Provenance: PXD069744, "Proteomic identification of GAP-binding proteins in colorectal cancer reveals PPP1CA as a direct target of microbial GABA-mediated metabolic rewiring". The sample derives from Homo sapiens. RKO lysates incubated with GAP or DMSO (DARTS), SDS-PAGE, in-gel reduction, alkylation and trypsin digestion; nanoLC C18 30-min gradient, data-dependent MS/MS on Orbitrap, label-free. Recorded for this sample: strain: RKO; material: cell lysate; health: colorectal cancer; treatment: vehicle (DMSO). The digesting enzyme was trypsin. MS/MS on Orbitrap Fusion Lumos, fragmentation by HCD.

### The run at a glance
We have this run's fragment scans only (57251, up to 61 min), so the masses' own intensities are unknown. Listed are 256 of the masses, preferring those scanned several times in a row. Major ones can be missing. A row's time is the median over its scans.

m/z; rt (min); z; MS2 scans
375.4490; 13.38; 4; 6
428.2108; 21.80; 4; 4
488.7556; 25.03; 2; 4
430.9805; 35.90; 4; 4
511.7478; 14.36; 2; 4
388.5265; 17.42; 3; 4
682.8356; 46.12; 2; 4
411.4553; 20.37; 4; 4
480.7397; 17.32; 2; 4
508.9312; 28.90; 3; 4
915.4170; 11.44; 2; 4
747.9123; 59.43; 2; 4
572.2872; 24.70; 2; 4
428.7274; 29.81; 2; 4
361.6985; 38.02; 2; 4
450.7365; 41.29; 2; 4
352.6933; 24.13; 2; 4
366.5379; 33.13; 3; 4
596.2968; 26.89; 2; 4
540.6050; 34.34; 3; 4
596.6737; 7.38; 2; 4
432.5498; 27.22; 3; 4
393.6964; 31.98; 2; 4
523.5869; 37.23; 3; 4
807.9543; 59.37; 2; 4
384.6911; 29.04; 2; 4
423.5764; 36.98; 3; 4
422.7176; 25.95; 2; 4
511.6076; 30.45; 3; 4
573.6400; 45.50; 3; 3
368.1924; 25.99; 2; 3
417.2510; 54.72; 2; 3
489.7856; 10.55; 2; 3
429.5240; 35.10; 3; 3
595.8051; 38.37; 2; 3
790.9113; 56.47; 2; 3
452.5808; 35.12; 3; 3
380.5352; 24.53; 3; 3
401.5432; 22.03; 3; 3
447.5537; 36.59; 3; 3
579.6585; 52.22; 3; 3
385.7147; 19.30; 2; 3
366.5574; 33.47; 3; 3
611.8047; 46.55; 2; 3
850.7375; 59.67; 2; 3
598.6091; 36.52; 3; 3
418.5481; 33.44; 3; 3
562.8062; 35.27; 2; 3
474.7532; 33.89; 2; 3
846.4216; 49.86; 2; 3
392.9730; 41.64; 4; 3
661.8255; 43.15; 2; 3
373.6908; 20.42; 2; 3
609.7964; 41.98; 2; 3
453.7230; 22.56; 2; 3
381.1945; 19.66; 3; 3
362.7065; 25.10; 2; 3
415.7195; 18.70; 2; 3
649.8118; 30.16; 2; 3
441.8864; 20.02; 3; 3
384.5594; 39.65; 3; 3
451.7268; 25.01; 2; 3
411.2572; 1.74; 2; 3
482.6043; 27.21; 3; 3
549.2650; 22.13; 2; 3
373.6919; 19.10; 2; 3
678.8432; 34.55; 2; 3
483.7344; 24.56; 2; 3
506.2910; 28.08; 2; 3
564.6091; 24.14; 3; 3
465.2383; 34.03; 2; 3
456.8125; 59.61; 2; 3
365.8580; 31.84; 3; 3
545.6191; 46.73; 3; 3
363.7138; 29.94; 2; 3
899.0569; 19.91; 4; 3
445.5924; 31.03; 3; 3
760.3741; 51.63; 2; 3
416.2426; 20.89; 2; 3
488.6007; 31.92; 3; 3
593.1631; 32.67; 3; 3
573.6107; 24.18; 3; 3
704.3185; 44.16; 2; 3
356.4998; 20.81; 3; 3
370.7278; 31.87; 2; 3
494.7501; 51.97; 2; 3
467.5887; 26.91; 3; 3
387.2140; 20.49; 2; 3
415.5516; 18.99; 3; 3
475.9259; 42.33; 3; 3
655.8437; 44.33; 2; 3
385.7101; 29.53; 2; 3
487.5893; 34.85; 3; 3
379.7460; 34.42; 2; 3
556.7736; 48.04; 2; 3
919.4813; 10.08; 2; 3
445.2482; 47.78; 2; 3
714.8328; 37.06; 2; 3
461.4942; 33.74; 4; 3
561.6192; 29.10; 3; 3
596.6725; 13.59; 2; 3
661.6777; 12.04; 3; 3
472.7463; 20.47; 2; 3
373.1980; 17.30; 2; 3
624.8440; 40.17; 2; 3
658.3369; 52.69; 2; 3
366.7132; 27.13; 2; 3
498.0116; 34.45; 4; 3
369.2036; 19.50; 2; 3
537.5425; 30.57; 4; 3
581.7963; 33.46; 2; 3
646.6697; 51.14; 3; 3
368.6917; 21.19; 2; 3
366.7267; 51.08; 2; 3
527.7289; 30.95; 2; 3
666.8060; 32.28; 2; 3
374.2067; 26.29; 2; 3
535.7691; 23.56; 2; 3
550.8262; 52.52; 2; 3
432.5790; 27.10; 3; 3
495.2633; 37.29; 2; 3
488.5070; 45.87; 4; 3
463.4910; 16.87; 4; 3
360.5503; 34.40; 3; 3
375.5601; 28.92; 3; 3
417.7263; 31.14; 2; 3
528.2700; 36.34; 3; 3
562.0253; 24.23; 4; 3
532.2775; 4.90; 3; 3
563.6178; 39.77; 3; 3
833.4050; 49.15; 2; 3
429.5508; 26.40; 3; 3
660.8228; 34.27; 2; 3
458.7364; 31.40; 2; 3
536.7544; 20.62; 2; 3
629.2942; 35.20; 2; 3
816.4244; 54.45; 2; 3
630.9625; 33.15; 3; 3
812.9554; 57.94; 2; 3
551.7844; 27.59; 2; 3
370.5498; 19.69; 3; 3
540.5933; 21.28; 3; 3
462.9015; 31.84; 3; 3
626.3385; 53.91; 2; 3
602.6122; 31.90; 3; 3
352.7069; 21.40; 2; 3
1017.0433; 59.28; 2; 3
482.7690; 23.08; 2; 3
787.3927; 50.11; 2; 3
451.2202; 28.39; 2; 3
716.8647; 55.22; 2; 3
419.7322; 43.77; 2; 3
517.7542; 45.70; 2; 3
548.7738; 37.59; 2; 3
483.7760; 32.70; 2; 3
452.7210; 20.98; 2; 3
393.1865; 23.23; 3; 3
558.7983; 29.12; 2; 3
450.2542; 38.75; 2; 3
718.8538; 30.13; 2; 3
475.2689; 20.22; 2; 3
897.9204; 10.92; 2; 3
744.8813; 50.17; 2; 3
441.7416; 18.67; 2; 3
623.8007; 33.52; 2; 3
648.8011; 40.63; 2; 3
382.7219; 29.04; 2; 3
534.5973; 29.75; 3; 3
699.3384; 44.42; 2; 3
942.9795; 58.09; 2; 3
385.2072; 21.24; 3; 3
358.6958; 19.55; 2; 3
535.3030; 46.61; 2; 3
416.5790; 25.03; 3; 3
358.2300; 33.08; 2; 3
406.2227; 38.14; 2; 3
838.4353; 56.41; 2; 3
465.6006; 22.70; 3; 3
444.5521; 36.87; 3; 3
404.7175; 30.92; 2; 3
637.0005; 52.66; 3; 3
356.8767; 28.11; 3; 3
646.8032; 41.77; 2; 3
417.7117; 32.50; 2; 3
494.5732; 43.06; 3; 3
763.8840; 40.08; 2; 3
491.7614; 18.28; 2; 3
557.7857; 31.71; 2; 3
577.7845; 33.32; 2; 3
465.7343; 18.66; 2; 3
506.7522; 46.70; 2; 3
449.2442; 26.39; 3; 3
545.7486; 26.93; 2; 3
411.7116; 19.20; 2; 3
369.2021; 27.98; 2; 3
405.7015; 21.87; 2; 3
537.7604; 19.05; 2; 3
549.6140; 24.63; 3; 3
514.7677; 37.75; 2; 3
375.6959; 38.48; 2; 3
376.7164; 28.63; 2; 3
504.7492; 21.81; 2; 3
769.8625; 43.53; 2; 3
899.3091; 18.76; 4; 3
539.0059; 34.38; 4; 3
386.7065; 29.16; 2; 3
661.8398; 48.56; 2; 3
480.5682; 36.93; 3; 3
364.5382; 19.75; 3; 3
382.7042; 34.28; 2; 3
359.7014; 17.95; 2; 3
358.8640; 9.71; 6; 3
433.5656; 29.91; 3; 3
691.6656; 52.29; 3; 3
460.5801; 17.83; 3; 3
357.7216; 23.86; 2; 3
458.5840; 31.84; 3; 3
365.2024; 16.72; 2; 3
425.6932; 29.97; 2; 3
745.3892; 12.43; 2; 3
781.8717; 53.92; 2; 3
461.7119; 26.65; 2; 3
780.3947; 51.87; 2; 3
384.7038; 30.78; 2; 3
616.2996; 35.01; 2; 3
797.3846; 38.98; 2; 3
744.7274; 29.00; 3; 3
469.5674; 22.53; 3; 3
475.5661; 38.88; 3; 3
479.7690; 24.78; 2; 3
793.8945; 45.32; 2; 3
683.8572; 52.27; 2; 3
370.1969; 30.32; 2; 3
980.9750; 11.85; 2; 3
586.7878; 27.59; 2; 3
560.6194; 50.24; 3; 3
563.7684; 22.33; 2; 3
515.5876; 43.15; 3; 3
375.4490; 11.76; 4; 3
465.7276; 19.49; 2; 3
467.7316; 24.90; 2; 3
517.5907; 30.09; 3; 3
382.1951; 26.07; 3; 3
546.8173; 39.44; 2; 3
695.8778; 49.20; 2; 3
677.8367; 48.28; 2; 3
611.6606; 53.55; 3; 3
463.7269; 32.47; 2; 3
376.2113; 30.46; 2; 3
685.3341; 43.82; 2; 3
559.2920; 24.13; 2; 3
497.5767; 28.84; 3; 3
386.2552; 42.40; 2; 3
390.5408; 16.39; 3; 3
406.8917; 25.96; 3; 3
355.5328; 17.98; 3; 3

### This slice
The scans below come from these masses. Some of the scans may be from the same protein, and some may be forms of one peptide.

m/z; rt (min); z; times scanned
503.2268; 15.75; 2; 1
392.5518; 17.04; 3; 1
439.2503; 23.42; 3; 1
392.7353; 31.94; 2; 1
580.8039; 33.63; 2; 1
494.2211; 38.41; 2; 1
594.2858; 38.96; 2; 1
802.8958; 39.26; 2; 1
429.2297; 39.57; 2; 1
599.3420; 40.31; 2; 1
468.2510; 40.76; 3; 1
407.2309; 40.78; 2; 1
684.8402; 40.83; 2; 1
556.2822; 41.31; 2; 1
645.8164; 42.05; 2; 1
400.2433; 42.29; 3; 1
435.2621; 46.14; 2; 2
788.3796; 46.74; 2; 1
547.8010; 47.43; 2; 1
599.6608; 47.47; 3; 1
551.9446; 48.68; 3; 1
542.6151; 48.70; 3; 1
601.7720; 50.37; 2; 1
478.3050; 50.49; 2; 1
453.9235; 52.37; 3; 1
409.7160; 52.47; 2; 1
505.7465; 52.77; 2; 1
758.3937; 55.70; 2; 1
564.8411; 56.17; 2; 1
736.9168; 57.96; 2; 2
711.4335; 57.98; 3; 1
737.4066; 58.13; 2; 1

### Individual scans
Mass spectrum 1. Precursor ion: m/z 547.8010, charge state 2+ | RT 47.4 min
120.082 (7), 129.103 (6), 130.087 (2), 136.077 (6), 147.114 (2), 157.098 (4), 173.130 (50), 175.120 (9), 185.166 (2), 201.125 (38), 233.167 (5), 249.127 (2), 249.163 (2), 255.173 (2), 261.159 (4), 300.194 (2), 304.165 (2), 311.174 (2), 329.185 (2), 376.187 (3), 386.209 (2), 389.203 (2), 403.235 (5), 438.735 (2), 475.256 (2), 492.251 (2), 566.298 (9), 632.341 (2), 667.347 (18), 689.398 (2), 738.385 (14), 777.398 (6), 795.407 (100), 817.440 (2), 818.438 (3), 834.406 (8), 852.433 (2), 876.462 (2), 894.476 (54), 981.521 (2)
Assignments: 129.103 int(VG-CO) | 136.077 Y immonium | 157.098 int(VG) | 173.130 a2 | 175.120 y1 | 201.125 b2 | 300.194 b3 | 304.165 y2 | 329.185 int(VGAT) | 386.209 y3-NH3 | 389.203 y7-H2O^2 | 403.235 y3 | 438.735 y8-H2O^2 | 566.298 y4 | 667.347 y5 | 738.385 y6 | 777.398 y7-H2O | 795.407 y7 | 876.462 y8-H2O | 894.476 y8
Suggested sequence: SLVGATYVER
Certainty: confident

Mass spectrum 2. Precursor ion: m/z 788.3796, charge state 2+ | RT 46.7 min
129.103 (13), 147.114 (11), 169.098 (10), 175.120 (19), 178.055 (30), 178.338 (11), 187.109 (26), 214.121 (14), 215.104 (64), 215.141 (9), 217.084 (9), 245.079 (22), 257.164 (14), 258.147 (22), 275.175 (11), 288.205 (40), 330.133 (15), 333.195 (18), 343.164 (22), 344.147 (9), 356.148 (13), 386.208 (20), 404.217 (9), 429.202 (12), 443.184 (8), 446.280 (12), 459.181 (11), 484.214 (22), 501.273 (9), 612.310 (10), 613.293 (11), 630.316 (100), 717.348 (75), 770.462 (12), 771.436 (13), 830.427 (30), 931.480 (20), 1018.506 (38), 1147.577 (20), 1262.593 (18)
Assignments: 129.103 y1-H2O | 147.114 y1 | 187.109 a2 | 215.104 b2 | 215.141 int(TL) | 217.084 int(ES) | 245.079 int(DE) | 257.164 y2-H2O | 258.147 y2-NH3 | 275.175 y2 | 330.133 int(DVD) | 344.147 int(VDE) | 356.148 int(PEE) | 386.208 y3-H2O | 404.217 y3 | 429.202 b4 | 443.184 int(SPEE) | 612.310 y5-H2O | 613.293 y5-NH3 | 630.316 y5 | 717.348 y6 | 830.427 y7 | 931.480 y8 | 1018.506 y9 | 1262.593 y11
Suggested sequence: VDVDESTLSPEEQK
Certainty: confident

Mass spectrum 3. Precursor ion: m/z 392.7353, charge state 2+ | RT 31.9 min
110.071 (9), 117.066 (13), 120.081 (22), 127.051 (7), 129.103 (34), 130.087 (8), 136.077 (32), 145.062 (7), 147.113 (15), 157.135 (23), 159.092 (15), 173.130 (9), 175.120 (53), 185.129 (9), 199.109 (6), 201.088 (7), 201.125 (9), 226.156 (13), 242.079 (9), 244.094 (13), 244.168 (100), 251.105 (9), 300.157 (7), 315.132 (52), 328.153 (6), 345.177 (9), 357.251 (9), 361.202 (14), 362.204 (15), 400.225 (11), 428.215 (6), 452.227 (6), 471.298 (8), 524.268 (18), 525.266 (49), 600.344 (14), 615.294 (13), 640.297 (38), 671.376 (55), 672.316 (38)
Assignments: 129.103 y1-H2O | 130.087 y1-NH3 | 147.113 y1 | 157.135 a2 | 185.129 b2 | 226.156 y2-H2O | 244.168 y2 | 315.132 int(AEN) | 357.251 y3 | 428.215 b4 | 471.298 y4 | 524.268 b5-NH3 | 600.344 y5 | 671.376 y6
Suggested sequence: IAENLPK
Certainty: confident

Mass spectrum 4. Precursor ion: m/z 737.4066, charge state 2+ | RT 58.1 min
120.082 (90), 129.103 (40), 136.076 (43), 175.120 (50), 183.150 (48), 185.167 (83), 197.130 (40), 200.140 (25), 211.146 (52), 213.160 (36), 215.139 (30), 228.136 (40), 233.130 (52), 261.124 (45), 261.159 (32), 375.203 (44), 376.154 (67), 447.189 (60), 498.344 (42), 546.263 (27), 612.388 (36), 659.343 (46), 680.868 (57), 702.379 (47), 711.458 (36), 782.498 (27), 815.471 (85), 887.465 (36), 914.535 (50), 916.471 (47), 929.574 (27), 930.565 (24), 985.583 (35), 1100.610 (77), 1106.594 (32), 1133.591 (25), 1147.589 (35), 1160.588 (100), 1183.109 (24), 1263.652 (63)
Assignments: 129.103 y1-H2O | 136.076 Y immonium | 183.150 a2 | 211.146 b2 | 261.159 y2 | 375.203 y3 | 376.154 int(PYN(+0.98)) | 447.189 int(PYN(+0.98)A) | 546.263 int(PYN(+0.98)AV) | 659.343 b6 | 680.868 y12^2 | 702.379 y6 | 815.471 y7 | 887.465 b8 | 914.535 y8 | 985.583 y9 | 1100.610 y10 | 1263.652 y11
Suggested sequence: IPYN(+0.98)AVLDLVNNK
Certainty: confident

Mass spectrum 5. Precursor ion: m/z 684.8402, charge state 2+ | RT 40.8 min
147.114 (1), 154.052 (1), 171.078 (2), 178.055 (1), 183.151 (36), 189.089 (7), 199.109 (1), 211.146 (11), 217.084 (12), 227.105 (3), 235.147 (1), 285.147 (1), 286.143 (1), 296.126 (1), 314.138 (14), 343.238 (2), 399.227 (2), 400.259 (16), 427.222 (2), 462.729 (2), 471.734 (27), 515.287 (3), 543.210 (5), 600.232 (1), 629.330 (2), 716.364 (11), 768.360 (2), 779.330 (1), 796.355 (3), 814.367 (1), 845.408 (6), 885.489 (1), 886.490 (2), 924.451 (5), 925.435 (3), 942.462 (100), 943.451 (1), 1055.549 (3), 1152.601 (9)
Assignments: 147.114 y1 | 183.151 int(PI-CO) | 189.089 a2 | 199.109 int(EP-CO) | 211.146 int(PI) | 217.084 b2 | 227.105 int(EP) | 286.143 a3 | 296.126 b3-H2O | 314.138 b3 | 343.238 y3 | 399.227 a4 | 400.259 y4 | 427.222 b4 | 462.729 y9-H2O^2 | 471.734 y9^2 | 515.287 y5 | 543.210 int(PESND) | 600.232 int(PESNDG) | 629.330 y6 | 716.364 y7 | 845.408 y8 | 924.451 y9-H2O | 925.435 y9-NH3 | 942.462 y9 | 1055.549 y10 | 1152.601 y11
Suggested sequence: SEPIPESNDGPVK
Certainty: confident

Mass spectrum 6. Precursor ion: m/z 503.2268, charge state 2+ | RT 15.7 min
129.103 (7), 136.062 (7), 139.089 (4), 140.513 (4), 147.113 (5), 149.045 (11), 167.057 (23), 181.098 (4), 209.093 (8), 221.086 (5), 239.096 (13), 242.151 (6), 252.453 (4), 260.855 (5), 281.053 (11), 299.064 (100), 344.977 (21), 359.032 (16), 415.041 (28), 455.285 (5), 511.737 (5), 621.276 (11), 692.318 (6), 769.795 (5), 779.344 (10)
Assignments: 129.103 y1-H2O | 147.113 y1 | 209.093 b2-H2O | 621.276 y5 | 692.318 y6 | 779.344 y7
Suggested sequence: EPSASEEEK
Certainty: fairly confident

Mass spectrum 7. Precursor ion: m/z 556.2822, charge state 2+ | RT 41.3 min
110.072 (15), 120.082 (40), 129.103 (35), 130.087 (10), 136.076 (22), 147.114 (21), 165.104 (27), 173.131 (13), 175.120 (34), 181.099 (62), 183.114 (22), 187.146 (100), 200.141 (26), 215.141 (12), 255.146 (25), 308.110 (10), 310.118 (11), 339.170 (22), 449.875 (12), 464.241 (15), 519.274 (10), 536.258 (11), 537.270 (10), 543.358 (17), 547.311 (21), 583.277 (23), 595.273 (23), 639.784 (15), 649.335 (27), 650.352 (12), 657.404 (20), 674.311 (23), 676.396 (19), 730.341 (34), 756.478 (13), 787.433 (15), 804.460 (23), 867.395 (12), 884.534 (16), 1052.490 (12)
Assignments: 120.082 F immonium | 129.103 y1-H2O | 130.087 y1-NH3 | 147.114 y1 | 308.110 b2 | 464.241 y4 | 676.396 y6 | 787.433 y7-NH3 | 804.460 y7
Suggested sequence: FC(+57.02)QLVTSEK
Certainty: confident

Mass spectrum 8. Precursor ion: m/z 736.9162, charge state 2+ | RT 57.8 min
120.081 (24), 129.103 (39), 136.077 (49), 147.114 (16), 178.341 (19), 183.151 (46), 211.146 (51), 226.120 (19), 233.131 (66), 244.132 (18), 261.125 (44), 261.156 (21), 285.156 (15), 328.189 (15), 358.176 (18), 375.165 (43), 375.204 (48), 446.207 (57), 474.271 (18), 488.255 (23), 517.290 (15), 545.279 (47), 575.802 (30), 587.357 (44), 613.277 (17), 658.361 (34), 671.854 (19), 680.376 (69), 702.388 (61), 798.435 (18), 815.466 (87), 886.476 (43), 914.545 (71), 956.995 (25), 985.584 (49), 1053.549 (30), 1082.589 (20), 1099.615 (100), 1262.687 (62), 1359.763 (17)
Against scan 4, the neutral mass is about 0.98 Da lighter. The peaks in common include that scan's b2, y2, y3, y6, y7, y8 and y9. Moved by the same mass, divided by the ion's charge: scan 4's b6 to 658.361, b8 to 886.476, y10 to 1099.615, y11 to 1262.687, y12^2 to 680.376.
Assignments: 129.103 y1-H2O | 136.077 Y immonium | 147.114 y1 | 183.151 a2 | 211.146 b2 | 233.131 int(PY-CO) | 244.132 y2-NH3 | 261.125 int(PY) | 261.156 y2 | 285.156 int(NAV) | 328.189 int(VLD) | 358.176 y3-NH3 | 375.204 y3 | 446.207 int(PYNA) | 474.271 y4 | 488.255 b4 | 545.279 int(PYNAV) | 587.357 y5 | 658.361 b6 | 671.854 y12-NH3^2 | 680.376 y12^2 | 702.388 y6 | 798.435 y7-NH3 | 815.466 y7 | 886.476 b8 | 914.545 y8 | 985.584 y9 | 1082.589 y10-NH3 | 1099.615 y10 | 1262.687 y11 | 1359.763 y12
Suggested sequence: IPYNAVLDLVNNK
Certainty: confident

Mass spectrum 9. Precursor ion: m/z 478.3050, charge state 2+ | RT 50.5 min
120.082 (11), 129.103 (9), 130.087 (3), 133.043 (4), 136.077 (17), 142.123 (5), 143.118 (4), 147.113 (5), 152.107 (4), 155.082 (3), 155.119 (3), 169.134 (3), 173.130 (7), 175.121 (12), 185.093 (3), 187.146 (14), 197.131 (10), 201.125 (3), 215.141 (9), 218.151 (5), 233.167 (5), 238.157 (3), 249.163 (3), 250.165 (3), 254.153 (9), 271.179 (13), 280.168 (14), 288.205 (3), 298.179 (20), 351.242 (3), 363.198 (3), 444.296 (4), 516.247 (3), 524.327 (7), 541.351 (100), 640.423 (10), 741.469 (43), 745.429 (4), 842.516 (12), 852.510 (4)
Assignments: 155.082 int(PG) | 173.130 int(TV-CO) | 175.121 y1 | 187.146 a2 | 197.131 b2-H2O | 201.125 int(TV) | 215.141 b2 | 254.153 int(VPG) | 271.179 y5^2 | 288.205 y2 | 298.179 b3-H2O | 444.296 y4 | 524.327 y5-NH3 | 541.351 y5 | 640.423 y6 | 741.469 y7 | 842.516 y8
Suggested sequence: LTTVPGVIR
Certainty: confident

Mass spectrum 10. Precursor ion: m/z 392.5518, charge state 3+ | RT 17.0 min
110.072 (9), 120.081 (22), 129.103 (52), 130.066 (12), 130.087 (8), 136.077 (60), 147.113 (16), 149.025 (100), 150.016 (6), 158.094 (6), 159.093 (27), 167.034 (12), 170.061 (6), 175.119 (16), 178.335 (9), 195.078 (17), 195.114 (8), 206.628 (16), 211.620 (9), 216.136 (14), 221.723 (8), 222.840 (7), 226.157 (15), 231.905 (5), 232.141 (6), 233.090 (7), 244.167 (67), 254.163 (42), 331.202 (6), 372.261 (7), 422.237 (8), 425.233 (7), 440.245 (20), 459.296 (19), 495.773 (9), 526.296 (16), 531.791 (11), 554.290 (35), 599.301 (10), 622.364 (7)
Assignments: 129.103 y1-H2O | 130.087 y1-NH3 | 136.077 Y immonium | 147.113 y1 | 159.093 W immonium | 211.620 b3-H2O^2 | 216.136 int(SK) | 226.157 y2-H2O | 244.167 y2 | 254.163 b2 | 372.261 y3 | 422.237 b3-H2O | 440.245 b3 | 459.296 y4 | 526.296 a4 | 554.290 b4 | 622.364 y5
Suggested sequence: RPWNYSKPK
Certainty: confident

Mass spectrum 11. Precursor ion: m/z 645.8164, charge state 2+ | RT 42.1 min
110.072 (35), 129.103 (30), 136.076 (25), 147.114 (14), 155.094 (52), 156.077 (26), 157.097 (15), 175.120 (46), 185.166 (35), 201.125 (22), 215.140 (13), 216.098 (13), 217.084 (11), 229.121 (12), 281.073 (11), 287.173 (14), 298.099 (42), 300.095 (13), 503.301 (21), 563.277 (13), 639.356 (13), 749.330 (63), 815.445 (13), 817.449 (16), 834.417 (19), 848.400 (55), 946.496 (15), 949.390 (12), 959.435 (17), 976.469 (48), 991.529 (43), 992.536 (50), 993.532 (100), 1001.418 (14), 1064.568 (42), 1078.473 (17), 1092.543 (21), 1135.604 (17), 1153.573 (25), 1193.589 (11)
Assignments: 175.120 y1 | 216.098 b3 | 749.330 y6 | 848.400 y7 | 959.435 y8-NH3
Suggested sequence: ASGVQVADEVC(+57.02)R
Certainty: fairly confident

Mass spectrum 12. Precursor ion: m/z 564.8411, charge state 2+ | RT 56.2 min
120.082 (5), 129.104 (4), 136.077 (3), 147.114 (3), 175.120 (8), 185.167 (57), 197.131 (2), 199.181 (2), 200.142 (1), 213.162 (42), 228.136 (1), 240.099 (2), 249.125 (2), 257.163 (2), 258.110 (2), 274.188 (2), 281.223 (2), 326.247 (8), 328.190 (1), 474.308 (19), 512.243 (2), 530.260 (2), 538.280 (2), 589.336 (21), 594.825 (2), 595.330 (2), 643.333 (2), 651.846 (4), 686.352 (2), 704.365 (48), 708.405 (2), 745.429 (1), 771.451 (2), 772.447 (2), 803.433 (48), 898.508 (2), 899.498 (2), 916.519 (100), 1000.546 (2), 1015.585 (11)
Assignments: 175.120 y1 | 185.167 a2 | 213.162 b2 | 257.163 y2-NH3 | 274.188 y2 | 326.247 b3 | 328.190 int(LVD) | 474.308 y4 | 589.336 y5 | 686.352 y6-H2O | 704.365 y6 | 803.433 y7 | 898.508 y8-H2O | 899.498 y8-NH3 | 916.519 y8 | 1015.585 y9
Suggested sequence: IVLVDDSIVR
Certainty: confident

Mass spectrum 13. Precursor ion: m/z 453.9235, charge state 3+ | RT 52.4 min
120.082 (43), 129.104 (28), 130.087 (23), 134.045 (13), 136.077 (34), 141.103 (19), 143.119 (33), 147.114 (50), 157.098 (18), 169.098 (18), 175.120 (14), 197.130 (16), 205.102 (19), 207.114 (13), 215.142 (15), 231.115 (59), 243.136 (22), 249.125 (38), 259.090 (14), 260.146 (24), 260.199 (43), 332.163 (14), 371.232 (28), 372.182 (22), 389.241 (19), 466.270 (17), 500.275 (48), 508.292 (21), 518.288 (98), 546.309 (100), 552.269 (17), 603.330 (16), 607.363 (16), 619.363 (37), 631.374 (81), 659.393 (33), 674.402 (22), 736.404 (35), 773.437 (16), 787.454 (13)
Assignments: 129.104 y1-H2O | 130.087 y1-NH3 | 136.077 Y immonium | 141.103 a2 | 147.114 y1 | 169.098 b2 | 332.163 b3 | 466.270 y4 | 603.330 y5 | 787.454 y7
Suggested sequence: PAYLQLAHGYVK
Certainty: confident

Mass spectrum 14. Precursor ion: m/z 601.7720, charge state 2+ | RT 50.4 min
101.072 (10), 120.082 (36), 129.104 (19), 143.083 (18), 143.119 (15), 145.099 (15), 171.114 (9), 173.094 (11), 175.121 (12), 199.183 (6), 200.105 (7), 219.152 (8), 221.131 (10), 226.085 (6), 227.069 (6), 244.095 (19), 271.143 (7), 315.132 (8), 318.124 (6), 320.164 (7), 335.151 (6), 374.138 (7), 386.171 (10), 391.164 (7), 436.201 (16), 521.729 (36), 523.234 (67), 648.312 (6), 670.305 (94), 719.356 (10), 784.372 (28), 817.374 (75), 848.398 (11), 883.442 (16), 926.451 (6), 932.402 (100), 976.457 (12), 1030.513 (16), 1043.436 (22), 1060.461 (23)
Assignments: 101.072 Q immonium | 120.082 F immonium | 143.083 b2 | 175.121 y1 | 200.105 int(AQ) | 244.095 int(QD) | 271.143 b3 | 315.132 int(AQD) | 318.124 y2-NH3 | 335.151 y2 | 386.171 b4 | 391.164 int(QDF) | 436.201 y3 | 521.729 y8-H2O^2 | 523.234 y4 | 670.305 y5 | 817.374 y6 | 932.402 y7 | 1043.436 y8-NH3 | 1060.461 y8
Suggested sequence: AAQDFFSTC(+57.02)R
Certainty: confident

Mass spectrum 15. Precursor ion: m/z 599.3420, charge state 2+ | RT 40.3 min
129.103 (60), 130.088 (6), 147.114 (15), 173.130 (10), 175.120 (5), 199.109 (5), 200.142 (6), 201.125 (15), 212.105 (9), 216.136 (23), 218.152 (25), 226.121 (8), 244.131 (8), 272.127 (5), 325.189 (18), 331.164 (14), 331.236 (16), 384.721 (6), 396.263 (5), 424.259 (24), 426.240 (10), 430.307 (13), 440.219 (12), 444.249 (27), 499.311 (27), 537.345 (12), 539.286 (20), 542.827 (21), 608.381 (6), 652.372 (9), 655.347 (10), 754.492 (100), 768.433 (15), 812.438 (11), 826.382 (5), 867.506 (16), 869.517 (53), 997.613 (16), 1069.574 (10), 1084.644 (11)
Assignments: 175.120 y1 | 325.189 y5^2 | 812.438 y6 | 1069.574 y9
Suggested sequence: KGTVYLTPYR
Certainty: fairly confident

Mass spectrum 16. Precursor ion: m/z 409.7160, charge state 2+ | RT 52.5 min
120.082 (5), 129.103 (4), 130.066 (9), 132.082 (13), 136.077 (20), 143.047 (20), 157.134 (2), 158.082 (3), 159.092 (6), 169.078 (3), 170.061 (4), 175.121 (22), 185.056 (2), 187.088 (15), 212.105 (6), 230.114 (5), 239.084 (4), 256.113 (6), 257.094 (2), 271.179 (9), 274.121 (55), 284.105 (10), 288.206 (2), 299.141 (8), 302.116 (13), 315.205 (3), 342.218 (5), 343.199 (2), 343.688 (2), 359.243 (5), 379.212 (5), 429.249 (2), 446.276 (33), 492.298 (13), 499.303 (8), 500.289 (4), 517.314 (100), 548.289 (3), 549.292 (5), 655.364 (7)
Assignments: 159.092 W immonium | 175.121 y1 | 212.105 int(ASA-H2O) | 230.114 int(ASA) | 271.179 y2-NH3 | 274.121 a2 | 284.105 b2-H2O | 288.206 y2 | 302.116 b2 | 342.218 y3-NH3 | 343.199 y6-H2O^2 | 343.688 y6-NH3^2 | 359.243 y3 | 429.249 y4-NH3 | 446.276 y4 | 499.303 y5-H2O | 500.289 y5-NH3 | 517.314 y5
Suggested sequence: DWASAIR
Certainty: confident

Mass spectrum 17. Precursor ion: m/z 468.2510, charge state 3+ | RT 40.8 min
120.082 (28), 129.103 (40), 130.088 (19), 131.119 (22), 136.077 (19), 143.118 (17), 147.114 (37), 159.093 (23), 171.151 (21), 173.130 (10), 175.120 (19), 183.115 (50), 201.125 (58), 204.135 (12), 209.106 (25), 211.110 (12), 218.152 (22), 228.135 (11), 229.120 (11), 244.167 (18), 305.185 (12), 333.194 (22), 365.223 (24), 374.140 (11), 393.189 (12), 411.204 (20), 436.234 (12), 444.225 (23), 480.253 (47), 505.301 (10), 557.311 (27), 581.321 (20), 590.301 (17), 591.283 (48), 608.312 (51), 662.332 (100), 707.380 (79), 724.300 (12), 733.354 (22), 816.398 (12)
Assignments: 175.120 y1 | 444.225 b4 | 557.311 b5 | 733.354 y6
Suggested sequence: TRADLISEDVQR
Certainty: fairly confident

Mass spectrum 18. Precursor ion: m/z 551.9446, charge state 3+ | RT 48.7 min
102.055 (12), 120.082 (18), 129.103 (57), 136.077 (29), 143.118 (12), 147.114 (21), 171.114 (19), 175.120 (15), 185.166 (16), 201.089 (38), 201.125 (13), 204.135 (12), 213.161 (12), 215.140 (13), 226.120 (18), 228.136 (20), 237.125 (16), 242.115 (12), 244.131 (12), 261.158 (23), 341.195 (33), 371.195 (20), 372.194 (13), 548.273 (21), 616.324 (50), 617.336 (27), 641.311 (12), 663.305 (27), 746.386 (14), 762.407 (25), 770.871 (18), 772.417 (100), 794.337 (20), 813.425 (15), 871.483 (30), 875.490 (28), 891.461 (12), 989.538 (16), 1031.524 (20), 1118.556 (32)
Assignments: 120.082 F immonium | 129.103 y1-H2O | 136.077 Y immonium | 143.118 a2 | 147.114 y1 | 171.114 b2 | 204.135 y2 | 341.195 y3 | 616.324 y5 | 641.311 y11^2 | 770.871 y14^2 | 772.417 y7 | 871.483 y8 | 1031.524 y9 | 1118.556 y10
Suggested sequence: LGTTYSC(+57.02)VGVFQHGK
Certainty: confident

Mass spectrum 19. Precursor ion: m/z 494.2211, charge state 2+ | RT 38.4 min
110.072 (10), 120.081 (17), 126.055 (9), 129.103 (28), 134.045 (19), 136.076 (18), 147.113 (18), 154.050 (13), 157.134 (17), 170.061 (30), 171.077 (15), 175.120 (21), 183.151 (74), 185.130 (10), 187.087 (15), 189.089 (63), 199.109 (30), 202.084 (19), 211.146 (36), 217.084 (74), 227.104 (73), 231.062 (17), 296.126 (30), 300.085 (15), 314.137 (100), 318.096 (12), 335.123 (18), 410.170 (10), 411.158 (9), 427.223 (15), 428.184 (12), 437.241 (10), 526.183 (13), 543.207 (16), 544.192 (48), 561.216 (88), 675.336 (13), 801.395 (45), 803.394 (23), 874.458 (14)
Compared with scan 5, this peptide measures about 381.24 Da lighter. Recurring here: scan 5's b2, b3 and b4. Moved by the same mass: scan 5's y5 to 134.045 (y1 here), y7 to 335.123 (y3 here), y9 to 561.216 (y5 here).
Assignments: 134.045 y1 | 183.151 int(PI-CO) | 189.089 a2 | 199.109 int(EP-CO) | 202.084 int(SN) | 211.146 int(PI) | 217.084 b2 | 227.104 int(EP) | 231.062 y2-NH3 | 296.126 b3-H2O | 314.137 b3 | 318.096 y3-NH3 | 335.123 y3 | 427.223 b4 | 428.184 int(PESN) | 437.241 int(EPIP) | 543.207 y5-H2O | 544.192 y5-NH3 | 561.216 y5
Suggested sequence: SEPIPESND
Certainty: confident

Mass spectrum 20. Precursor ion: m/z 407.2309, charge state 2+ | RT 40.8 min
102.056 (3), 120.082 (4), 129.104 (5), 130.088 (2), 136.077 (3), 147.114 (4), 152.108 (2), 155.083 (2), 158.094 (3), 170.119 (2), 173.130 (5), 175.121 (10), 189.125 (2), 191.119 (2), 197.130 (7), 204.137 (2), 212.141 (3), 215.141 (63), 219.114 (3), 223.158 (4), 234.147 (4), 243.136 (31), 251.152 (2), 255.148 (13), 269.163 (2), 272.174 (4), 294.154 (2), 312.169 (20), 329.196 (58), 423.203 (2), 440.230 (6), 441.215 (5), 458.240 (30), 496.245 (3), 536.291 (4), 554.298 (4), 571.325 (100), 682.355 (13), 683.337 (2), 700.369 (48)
Assignments: 102.056 E immonium | 155.083 int(GP) | 158.094 y1-NH3 | 175.121 y1 | 215.141 a2 | 243.136 b2 | 255.148 y2-NH3 | 272.174 y2 | 312.169 y3-NH3 | 329.196 y3 | 440.230 y4-H2O | 441.215 y4-NH3 | 458.240 y4 | 554.298 y5-NH3 | 571.325 y5 | 682.355 y6-H2O | 683.337 y6-NH3 | 700.369 y6
Suggested sequence: LELQ(+0.98)GPR
Certainty: confident

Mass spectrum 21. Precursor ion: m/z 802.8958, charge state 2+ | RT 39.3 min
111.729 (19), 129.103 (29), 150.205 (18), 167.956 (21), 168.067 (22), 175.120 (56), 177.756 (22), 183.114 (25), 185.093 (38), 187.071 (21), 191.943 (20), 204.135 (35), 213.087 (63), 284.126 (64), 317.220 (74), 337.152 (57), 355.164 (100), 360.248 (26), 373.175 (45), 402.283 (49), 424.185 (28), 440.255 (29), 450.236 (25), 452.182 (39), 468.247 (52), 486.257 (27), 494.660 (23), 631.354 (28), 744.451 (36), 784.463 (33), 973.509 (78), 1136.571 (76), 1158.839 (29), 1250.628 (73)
Assignments: 175.120 y1 | 185.093 a2 | 187.071 int(DA) | 213.087 b2 | 284.126 b3 | 337.152 b4-H2O | 355.164 b4 | 402.283 y3 | 452.182 b5-NH3 | 631.354 y5 | 744.451 y6 | 973.509 y8 | 1136.571 y9 | 1250.628 y10
Suggested sequence: PDAANYNDINDVKR
Certainty: confident

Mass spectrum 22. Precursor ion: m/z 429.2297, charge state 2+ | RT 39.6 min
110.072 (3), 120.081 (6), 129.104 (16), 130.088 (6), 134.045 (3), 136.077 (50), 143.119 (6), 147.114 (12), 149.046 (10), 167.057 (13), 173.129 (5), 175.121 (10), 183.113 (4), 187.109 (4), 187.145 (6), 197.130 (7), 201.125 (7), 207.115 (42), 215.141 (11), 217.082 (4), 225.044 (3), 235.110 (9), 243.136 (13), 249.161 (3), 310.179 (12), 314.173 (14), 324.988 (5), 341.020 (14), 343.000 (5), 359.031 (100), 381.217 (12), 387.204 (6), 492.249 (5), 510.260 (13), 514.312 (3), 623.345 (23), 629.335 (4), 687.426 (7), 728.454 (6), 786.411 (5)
Assignments: 129.104 y1-H2O | 130.088 y1-NH3 | 136.077 Y immonium | 147.114 y1 | 207.115 a2 | 235.110 b2 | 310.179 y2 | 314.173 int(LEA) | 381.217 y3 | 492.249 y4-H2O | 510.260 y4 | 623.345 y5 | 786.411 y6
Suggested sequence: AYLEAYK
Certainty: confident

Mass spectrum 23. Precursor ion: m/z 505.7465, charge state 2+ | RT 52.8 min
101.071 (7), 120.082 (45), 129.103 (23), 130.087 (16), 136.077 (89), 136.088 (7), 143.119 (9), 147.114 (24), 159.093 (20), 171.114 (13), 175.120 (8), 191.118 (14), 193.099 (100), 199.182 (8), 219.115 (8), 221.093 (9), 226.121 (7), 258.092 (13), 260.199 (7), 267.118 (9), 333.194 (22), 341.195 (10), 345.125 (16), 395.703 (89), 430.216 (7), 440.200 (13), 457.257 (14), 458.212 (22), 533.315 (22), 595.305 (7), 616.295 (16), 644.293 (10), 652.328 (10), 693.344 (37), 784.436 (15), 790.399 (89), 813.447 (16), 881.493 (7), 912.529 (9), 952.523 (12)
Assignments: 129.103 y1-H2O | 130.087 y1-NH3 | 136.077 Y immonium | 147.114 y1 | 159.093 W immonium | 193.099 a2 | 221.093 b2 | 258.092 int(PC(+57.02)) | 333.194 y2 | 345.125 int(PC(+57.02)S) | 395.703 y6^2 | 458.212 int(PC(+57.02)SL) | 533.315 y4 | 644.293 int(PC(+57.02)SLW) | 693.344 y5 | 790.399 y6
Suggested sequence: GYPC(+57.02)SLWK
Certainty: confident

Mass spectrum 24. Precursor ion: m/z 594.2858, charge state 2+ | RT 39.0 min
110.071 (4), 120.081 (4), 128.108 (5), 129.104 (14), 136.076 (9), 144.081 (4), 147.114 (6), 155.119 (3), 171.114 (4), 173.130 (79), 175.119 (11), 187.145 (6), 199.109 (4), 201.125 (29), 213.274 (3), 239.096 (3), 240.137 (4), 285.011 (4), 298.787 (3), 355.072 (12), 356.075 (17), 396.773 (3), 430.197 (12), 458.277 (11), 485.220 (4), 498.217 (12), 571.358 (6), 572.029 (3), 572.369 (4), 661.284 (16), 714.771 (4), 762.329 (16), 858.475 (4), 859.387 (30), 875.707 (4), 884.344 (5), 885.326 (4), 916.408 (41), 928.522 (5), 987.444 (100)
Assignments: 136.076 Y immonium | 171.114 int(VA) | 173.130 a2 | 175.119 y1 | 199.109 int(PT) | 201.125 b2 | 430.197 y6^2 | 485.220 y8-H2O^2 | 498.217 y3 | 661.284 y4 | 762.329 y5 | 859.387 y6 | 916.408 y7 | 987.444 y8
Suggested sequence: TVAGPTYYC(+57.02)R
Certainty: confident

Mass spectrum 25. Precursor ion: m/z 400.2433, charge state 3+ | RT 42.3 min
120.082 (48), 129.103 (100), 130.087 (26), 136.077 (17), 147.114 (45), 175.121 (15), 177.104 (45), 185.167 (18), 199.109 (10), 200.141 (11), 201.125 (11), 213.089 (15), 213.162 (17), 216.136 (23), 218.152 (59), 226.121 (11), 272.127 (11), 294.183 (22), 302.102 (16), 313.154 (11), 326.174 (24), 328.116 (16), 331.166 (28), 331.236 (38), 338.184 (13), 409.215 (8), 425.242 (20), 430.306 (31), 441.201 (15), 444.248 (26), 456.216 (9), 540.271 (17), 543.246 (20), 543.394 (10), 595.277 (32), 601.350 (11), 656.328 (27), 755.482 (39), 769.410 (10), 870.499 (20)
Assignments: 129.103 y1-H2O | 130.087 y1-NH3 | 147.114 y1 | 200.141 y2-H2O | 201.125 b2 | 218.152 y2 | 313.154 int(SKD-H2O) | 326.174 int(PN(+0.98)I) | 328.116 int(DPN(+0.98)) | 331.166 int(SKD) | 331.236 y3 | 425.242 int(PN(+0.98)IV) | 430.306 y4 | 441.201 int(DPN(+0.98)I) | 444.248 b4 | 543.394 y5 | 656.328 b6 | 755.482 y7 | 769.410 b7 | 870.499 y8
Suggested sequence: LSKDPN(+0.98)IVIAK
Certainty: confident

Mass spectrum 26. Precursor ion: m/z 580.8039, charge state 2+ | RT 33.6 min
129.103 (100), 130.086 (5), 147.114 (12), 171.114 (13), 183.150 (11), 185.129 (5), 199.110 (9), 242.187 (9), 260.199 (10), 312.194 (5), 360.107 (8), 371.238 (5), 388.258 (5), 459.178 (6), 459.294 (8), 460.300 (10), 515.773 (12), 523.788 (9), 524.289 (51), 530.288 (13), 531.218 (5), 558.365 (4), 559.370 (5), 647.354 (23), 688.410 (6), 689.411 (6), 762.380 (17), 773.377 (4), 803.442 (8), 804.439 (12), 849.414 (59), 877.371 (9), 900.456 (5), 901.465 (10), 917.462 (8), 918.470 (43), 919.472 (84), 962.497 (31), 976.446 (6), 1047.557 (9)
Assignments: 171.114 a2 | 199.110 b2 | 312.194 b3 | 647.354 y6 | 762.380 y7 | 849.414 y8 | 962.497 y9
Suggested sequence: TPLSDSGVTQR
Certainty: fairly confident

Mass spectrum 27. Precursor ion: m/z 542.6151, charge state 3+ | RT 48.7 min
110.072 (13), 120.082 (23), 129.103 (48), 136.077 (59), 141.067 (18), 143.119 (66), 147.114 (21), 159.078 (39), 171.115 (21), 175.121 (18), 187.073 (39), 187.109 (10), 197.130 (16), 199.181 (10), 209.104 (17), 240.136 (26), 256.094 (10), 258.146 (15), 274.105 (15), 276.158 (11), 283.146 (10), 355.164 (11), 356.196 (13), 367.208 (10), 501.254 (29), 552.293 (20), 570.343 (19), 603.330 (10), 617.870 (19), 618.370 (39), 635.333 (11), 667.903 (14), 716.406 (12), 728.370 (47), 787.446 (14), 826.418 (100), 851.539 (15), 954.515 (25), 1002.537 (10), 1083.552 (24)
Assignments: 136.077 Y immonium | 143.119 a2 | 159.078 int(GE-CO) | 171.115 b2 | 175.121 y1 | 187.073 int(GE) | 187.109 int(SV) | 256.094 int(GES-H2O) | 258.146 int(Q(+0.98)K) | 274.105 int(GES) | 501.254 y3 | 635.333 y10^2 | 728.370 y12^2 | 826.418 y6 | 954.515 y7 | 1083.552 y8
Suggested sequence: AVGESVQ(+0.98)KPLDYYR
Certainty: confident

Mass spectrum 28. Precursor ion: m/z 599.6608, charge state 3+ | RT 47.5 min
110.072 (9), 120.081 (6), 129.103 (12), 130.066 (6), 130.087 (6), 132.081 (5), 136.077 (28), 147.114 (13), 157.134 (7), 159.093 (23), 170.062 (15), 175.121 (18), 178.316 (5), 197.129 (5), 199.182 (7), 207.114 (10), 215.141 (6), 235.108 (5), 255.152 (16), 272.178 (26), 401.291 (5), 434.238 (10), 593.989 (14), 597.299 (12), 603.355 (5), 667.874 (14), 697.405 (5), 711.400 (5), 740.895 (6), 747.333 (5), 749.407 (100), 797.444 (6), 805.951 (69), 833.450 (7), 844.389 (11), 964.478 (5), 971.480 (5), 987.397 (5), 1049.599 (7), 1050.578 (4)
Assignments: 110.072 H immonium | 136.077 Y immonium | 159.093 W immonium | 175.121 y1 | 272.178 a2 | 401.291 y3 | 593.989 precursor-NH3^3 | 603.355 y10^2 | 667.874 y11^2 | 740.895 y12-NH3^2 | 749.407 y12^2 | 797.444 y13-NH3^2 | 805.951 y13^2 | 1049.599 y9
Suggested sequence: WLYQ(+0.98)RPQASHQLLR
Certainty: leaning
Lower-ranked matches: WLYQRPQ(+0.98)ASHQLLR (doubtful); WLYQRPQASHQ(+0.98)LLR (doubtful)
Localization is not certain.

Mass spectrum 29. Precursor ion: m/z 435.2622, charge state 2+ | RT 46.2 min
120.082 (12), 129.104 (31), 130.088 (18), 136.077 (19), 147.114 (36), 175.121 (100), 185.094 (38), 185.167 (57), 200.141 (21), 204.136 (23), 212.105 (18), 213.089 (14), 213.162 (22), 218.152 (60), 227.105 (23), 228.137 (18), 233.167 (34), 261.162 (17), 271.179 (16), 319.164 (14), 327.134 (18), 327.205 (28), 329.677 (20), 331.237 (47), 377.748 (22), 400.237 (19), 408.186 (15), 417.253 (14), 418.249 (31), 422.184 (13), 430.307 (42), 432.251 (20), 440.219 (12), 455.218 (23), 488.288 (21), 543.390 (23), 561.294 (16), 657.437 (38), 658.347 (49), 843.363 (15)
Relative to scan 25, this peptide measures about 329.20 Da lighter. The peaks in common include scan 25's y1, y2, y3, y4 and y5. Moved by the same mass: scan 25's b6 to 327.134 (b3 here), b7 to 440.219 (b4 here).
Assignments: 129.104 y1-H2O | 130.088 y1-NH3 | 147.114 y1 | 185.094 a2 | 200.141 y2-H2O | 213.089 b2 | 218.152 y2 | 327.134 b3 | 327.205 int(NIV) | 331.237 y3 | 377.748 y7^2 | 430.307 y4 | 440.219 b4 | 543.390 y5 | 657.437 y6
Suggested sequence: DPNIVIAK
Certainty: confident

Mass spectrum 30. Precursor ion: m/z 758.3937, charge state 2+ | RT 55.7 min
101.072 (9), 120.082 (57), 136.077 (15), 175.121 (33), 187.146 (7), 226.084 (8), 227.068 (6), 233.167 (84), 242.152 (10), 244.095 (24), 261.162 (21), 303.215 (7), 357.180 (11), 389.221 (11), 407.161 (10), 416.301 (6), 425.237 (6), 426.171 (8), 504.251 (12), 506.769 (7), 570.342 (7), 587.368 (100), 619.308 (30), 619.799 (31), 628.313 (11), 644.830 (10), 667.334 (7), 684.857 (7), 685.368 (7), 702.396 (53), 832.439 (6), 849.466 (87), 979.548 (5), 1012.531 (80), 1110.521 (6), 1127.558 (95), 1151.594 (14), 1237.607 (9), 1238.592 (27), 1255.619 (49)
Assignments: 101.072 Q immonium | 120.082 F immonium | 136.077 Y immonium | 175.121 y1 | 233.167 a2 | 242.152 int(LQ) | 244.095 int(QD) | 261.162 b2 | 303.215 y2 | 357.180 int(LQD) | 389.221 b3 | 407.161 int(QDY) | 416.301 y3 | 425.237 y7^2 | 426.171 int(DYF) | 504.251 b4 | 506.769 y8^2 | 570.342 y5-NH3 | 587.368 y5 | 619.308 y10-H2O^2 | 619.799 y10-NH3^2 | 628.313 y10^2 | 684.857 y11^2 | 685.368 y6-NH3 | 702.396 y6 | 832.439 y7-NH3 | 849.466 y7 | 1012.531 y8 | 1127.558 y9 | 1237.607 y10-H2O | 1238.592 y10-NH3 | 1255.619 y10
Suggested sequence: FLQDYFDGNLKR
Certainty: confident

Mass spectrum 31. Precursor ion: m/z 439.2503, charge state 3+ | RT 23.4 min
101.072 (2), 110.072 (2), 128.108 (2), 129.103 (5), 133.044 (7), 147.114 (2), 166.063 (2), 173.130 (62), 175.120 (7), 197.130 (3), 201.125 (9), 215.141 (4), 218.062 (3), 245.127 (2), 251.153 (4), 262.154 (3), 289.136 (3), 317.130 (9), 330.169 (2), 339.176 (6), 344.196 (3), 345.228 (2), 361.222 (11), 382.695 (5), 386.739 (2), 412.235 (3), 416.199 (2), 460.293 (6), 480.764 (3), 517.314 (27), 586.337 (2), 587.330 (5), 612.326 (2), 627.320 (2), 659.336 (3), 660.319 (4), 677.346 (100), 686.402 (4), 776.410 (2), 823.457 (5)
Assignments: 101.072 Q immonium | 110.072 H immonium | 175.120 y1 | 215.141 a2 | 345.228 y3 | 412.235 y7^2 | 480.764 y8^2 | 587.330 y5 | 612.326 b5-H2O | 686.402 y6 | 823.457 y7
Suggested sequence: EILHHVNQAVR
Certainty: fairly confident

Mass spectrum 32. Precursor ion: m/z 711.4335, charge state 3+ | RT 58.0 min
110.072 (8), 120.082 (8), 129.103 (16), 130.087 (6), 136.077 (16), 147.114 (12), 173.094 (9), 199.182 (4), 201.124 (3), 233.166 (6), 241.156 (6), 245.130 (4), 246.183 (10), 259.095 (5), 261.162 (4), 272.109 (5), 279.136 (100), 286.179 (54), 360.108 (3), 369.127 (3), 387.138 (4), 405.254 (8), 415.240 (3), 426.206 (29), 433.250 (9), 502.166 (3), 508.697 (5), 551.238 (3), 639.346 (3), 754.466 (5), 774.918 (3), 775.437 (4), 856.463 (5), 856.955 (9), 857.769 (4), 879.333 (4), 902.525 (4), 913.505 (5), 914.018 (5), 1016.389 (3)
Assignments: nothing assigned
Suggested sequence: no peptide assigned

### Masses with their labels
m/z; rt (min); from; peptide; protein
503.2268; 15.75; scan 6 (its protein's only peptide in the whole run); EPSASEEEK; RAD54B (rests on one peptide)
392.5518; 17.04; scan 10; RPWNYSKPK; MRPL44
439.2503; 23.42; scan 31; EILHHVNQAVR; ARHGEF1
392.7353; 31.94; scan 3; IAENLPK; ZFR
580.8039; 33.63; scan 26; TPLSDSGVTQR; OSGEP
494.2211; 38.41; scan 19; SEPIPESND; PDIA3
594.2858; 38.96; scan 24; TVAGPTYYC(+57.02)R; FAM83H
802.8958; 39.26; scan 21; PDAANYNDINDVKR; PPA1
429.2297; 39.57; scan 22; AYLEAYK; ETNK1
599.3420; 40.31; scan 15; KGTVYLTPYR; WBP2
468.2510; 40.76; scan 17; TRADLISEDVQR; ARHGEF1
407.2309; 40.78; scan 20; LELQ(+0.98)GPR; NCL (or a close relative)
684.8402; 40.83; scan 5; SEPIPESNDGPVK; PDIA3
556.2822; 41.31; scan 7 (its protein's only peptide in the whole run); FC(+57.02)QLVTSEK; JMJD1C (rests on one peptide)
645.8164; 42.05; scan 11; ASGVQVADEVC(+57.02)R; DSTN
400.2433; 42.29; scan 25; LSKDPN(+0.98)IVIAK; PDIA3
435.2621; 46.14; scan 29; DPNIVIAK; PDIA3
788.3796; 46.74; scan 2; VDVDESTLSPEEQK; SF3B1
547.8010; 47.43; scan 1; SLVGATYVER; THNSL1
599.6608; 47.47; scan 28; WLYQ(+0.98)RPQASHQLLR (site uncertain); UROD
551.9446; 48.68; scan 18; LGTTYSC(+57.02)VGVFQHGK; HSPA8 (or a close relative)
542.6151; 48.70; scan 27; AVGESVQ(+0.98)KPLDYYR; GALE
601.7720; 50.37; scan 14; AAQDFFSTC(+57.02)R; UROD
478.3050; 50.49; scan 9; LTTVPGVIR; DRG1
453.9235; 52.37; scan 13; PAYLQLAHGYVK; LANCL1
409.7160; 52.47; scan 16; DWASAIR; QSOX2
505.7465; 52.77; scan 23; GYPC(+57.02)SLWK; QSOX2
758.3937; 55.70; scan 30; FLQDYFDGNLKR; PDIA3
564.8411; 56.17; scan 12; IVLVDDSIVR; PPAT
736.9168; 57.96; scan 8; IPYNAVLDLVNNK; QSOX2
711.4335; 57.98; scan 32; unknown; -
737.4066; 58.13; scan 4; IPYN(+0.98)AVLDLVNNK; QSOX2

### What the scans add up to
- Scans 4, 8, 16 and 23: 3 peptides of Sulfhydryl oxidase 2 (QSOX2, Q6ZRP7). These scans cover residues 110-116, 389-401 and 427-434 of its 698 residues.
- Scans 5, 19, 25, 29 and 30: 5 peptides of Protein disulfide-isomerase A3 (PDIA3, P30101). These scans cover residues 352-363, 367-379 and 423-433 of its 505 residues.
- Scans 14 and 28: 2 peptides of Uroporphyrinogen decarboxylase (UROD, P06132). These scans cover residues 51-60 and 180-193 of its 367 residues.
- Scans 17 and 31: 2 peptides of Rho guanine nucleotide exchange factor 1 (ARHGEF1, Q92888). These scans cover residues 125-136 and 597-607 of its 912 residues.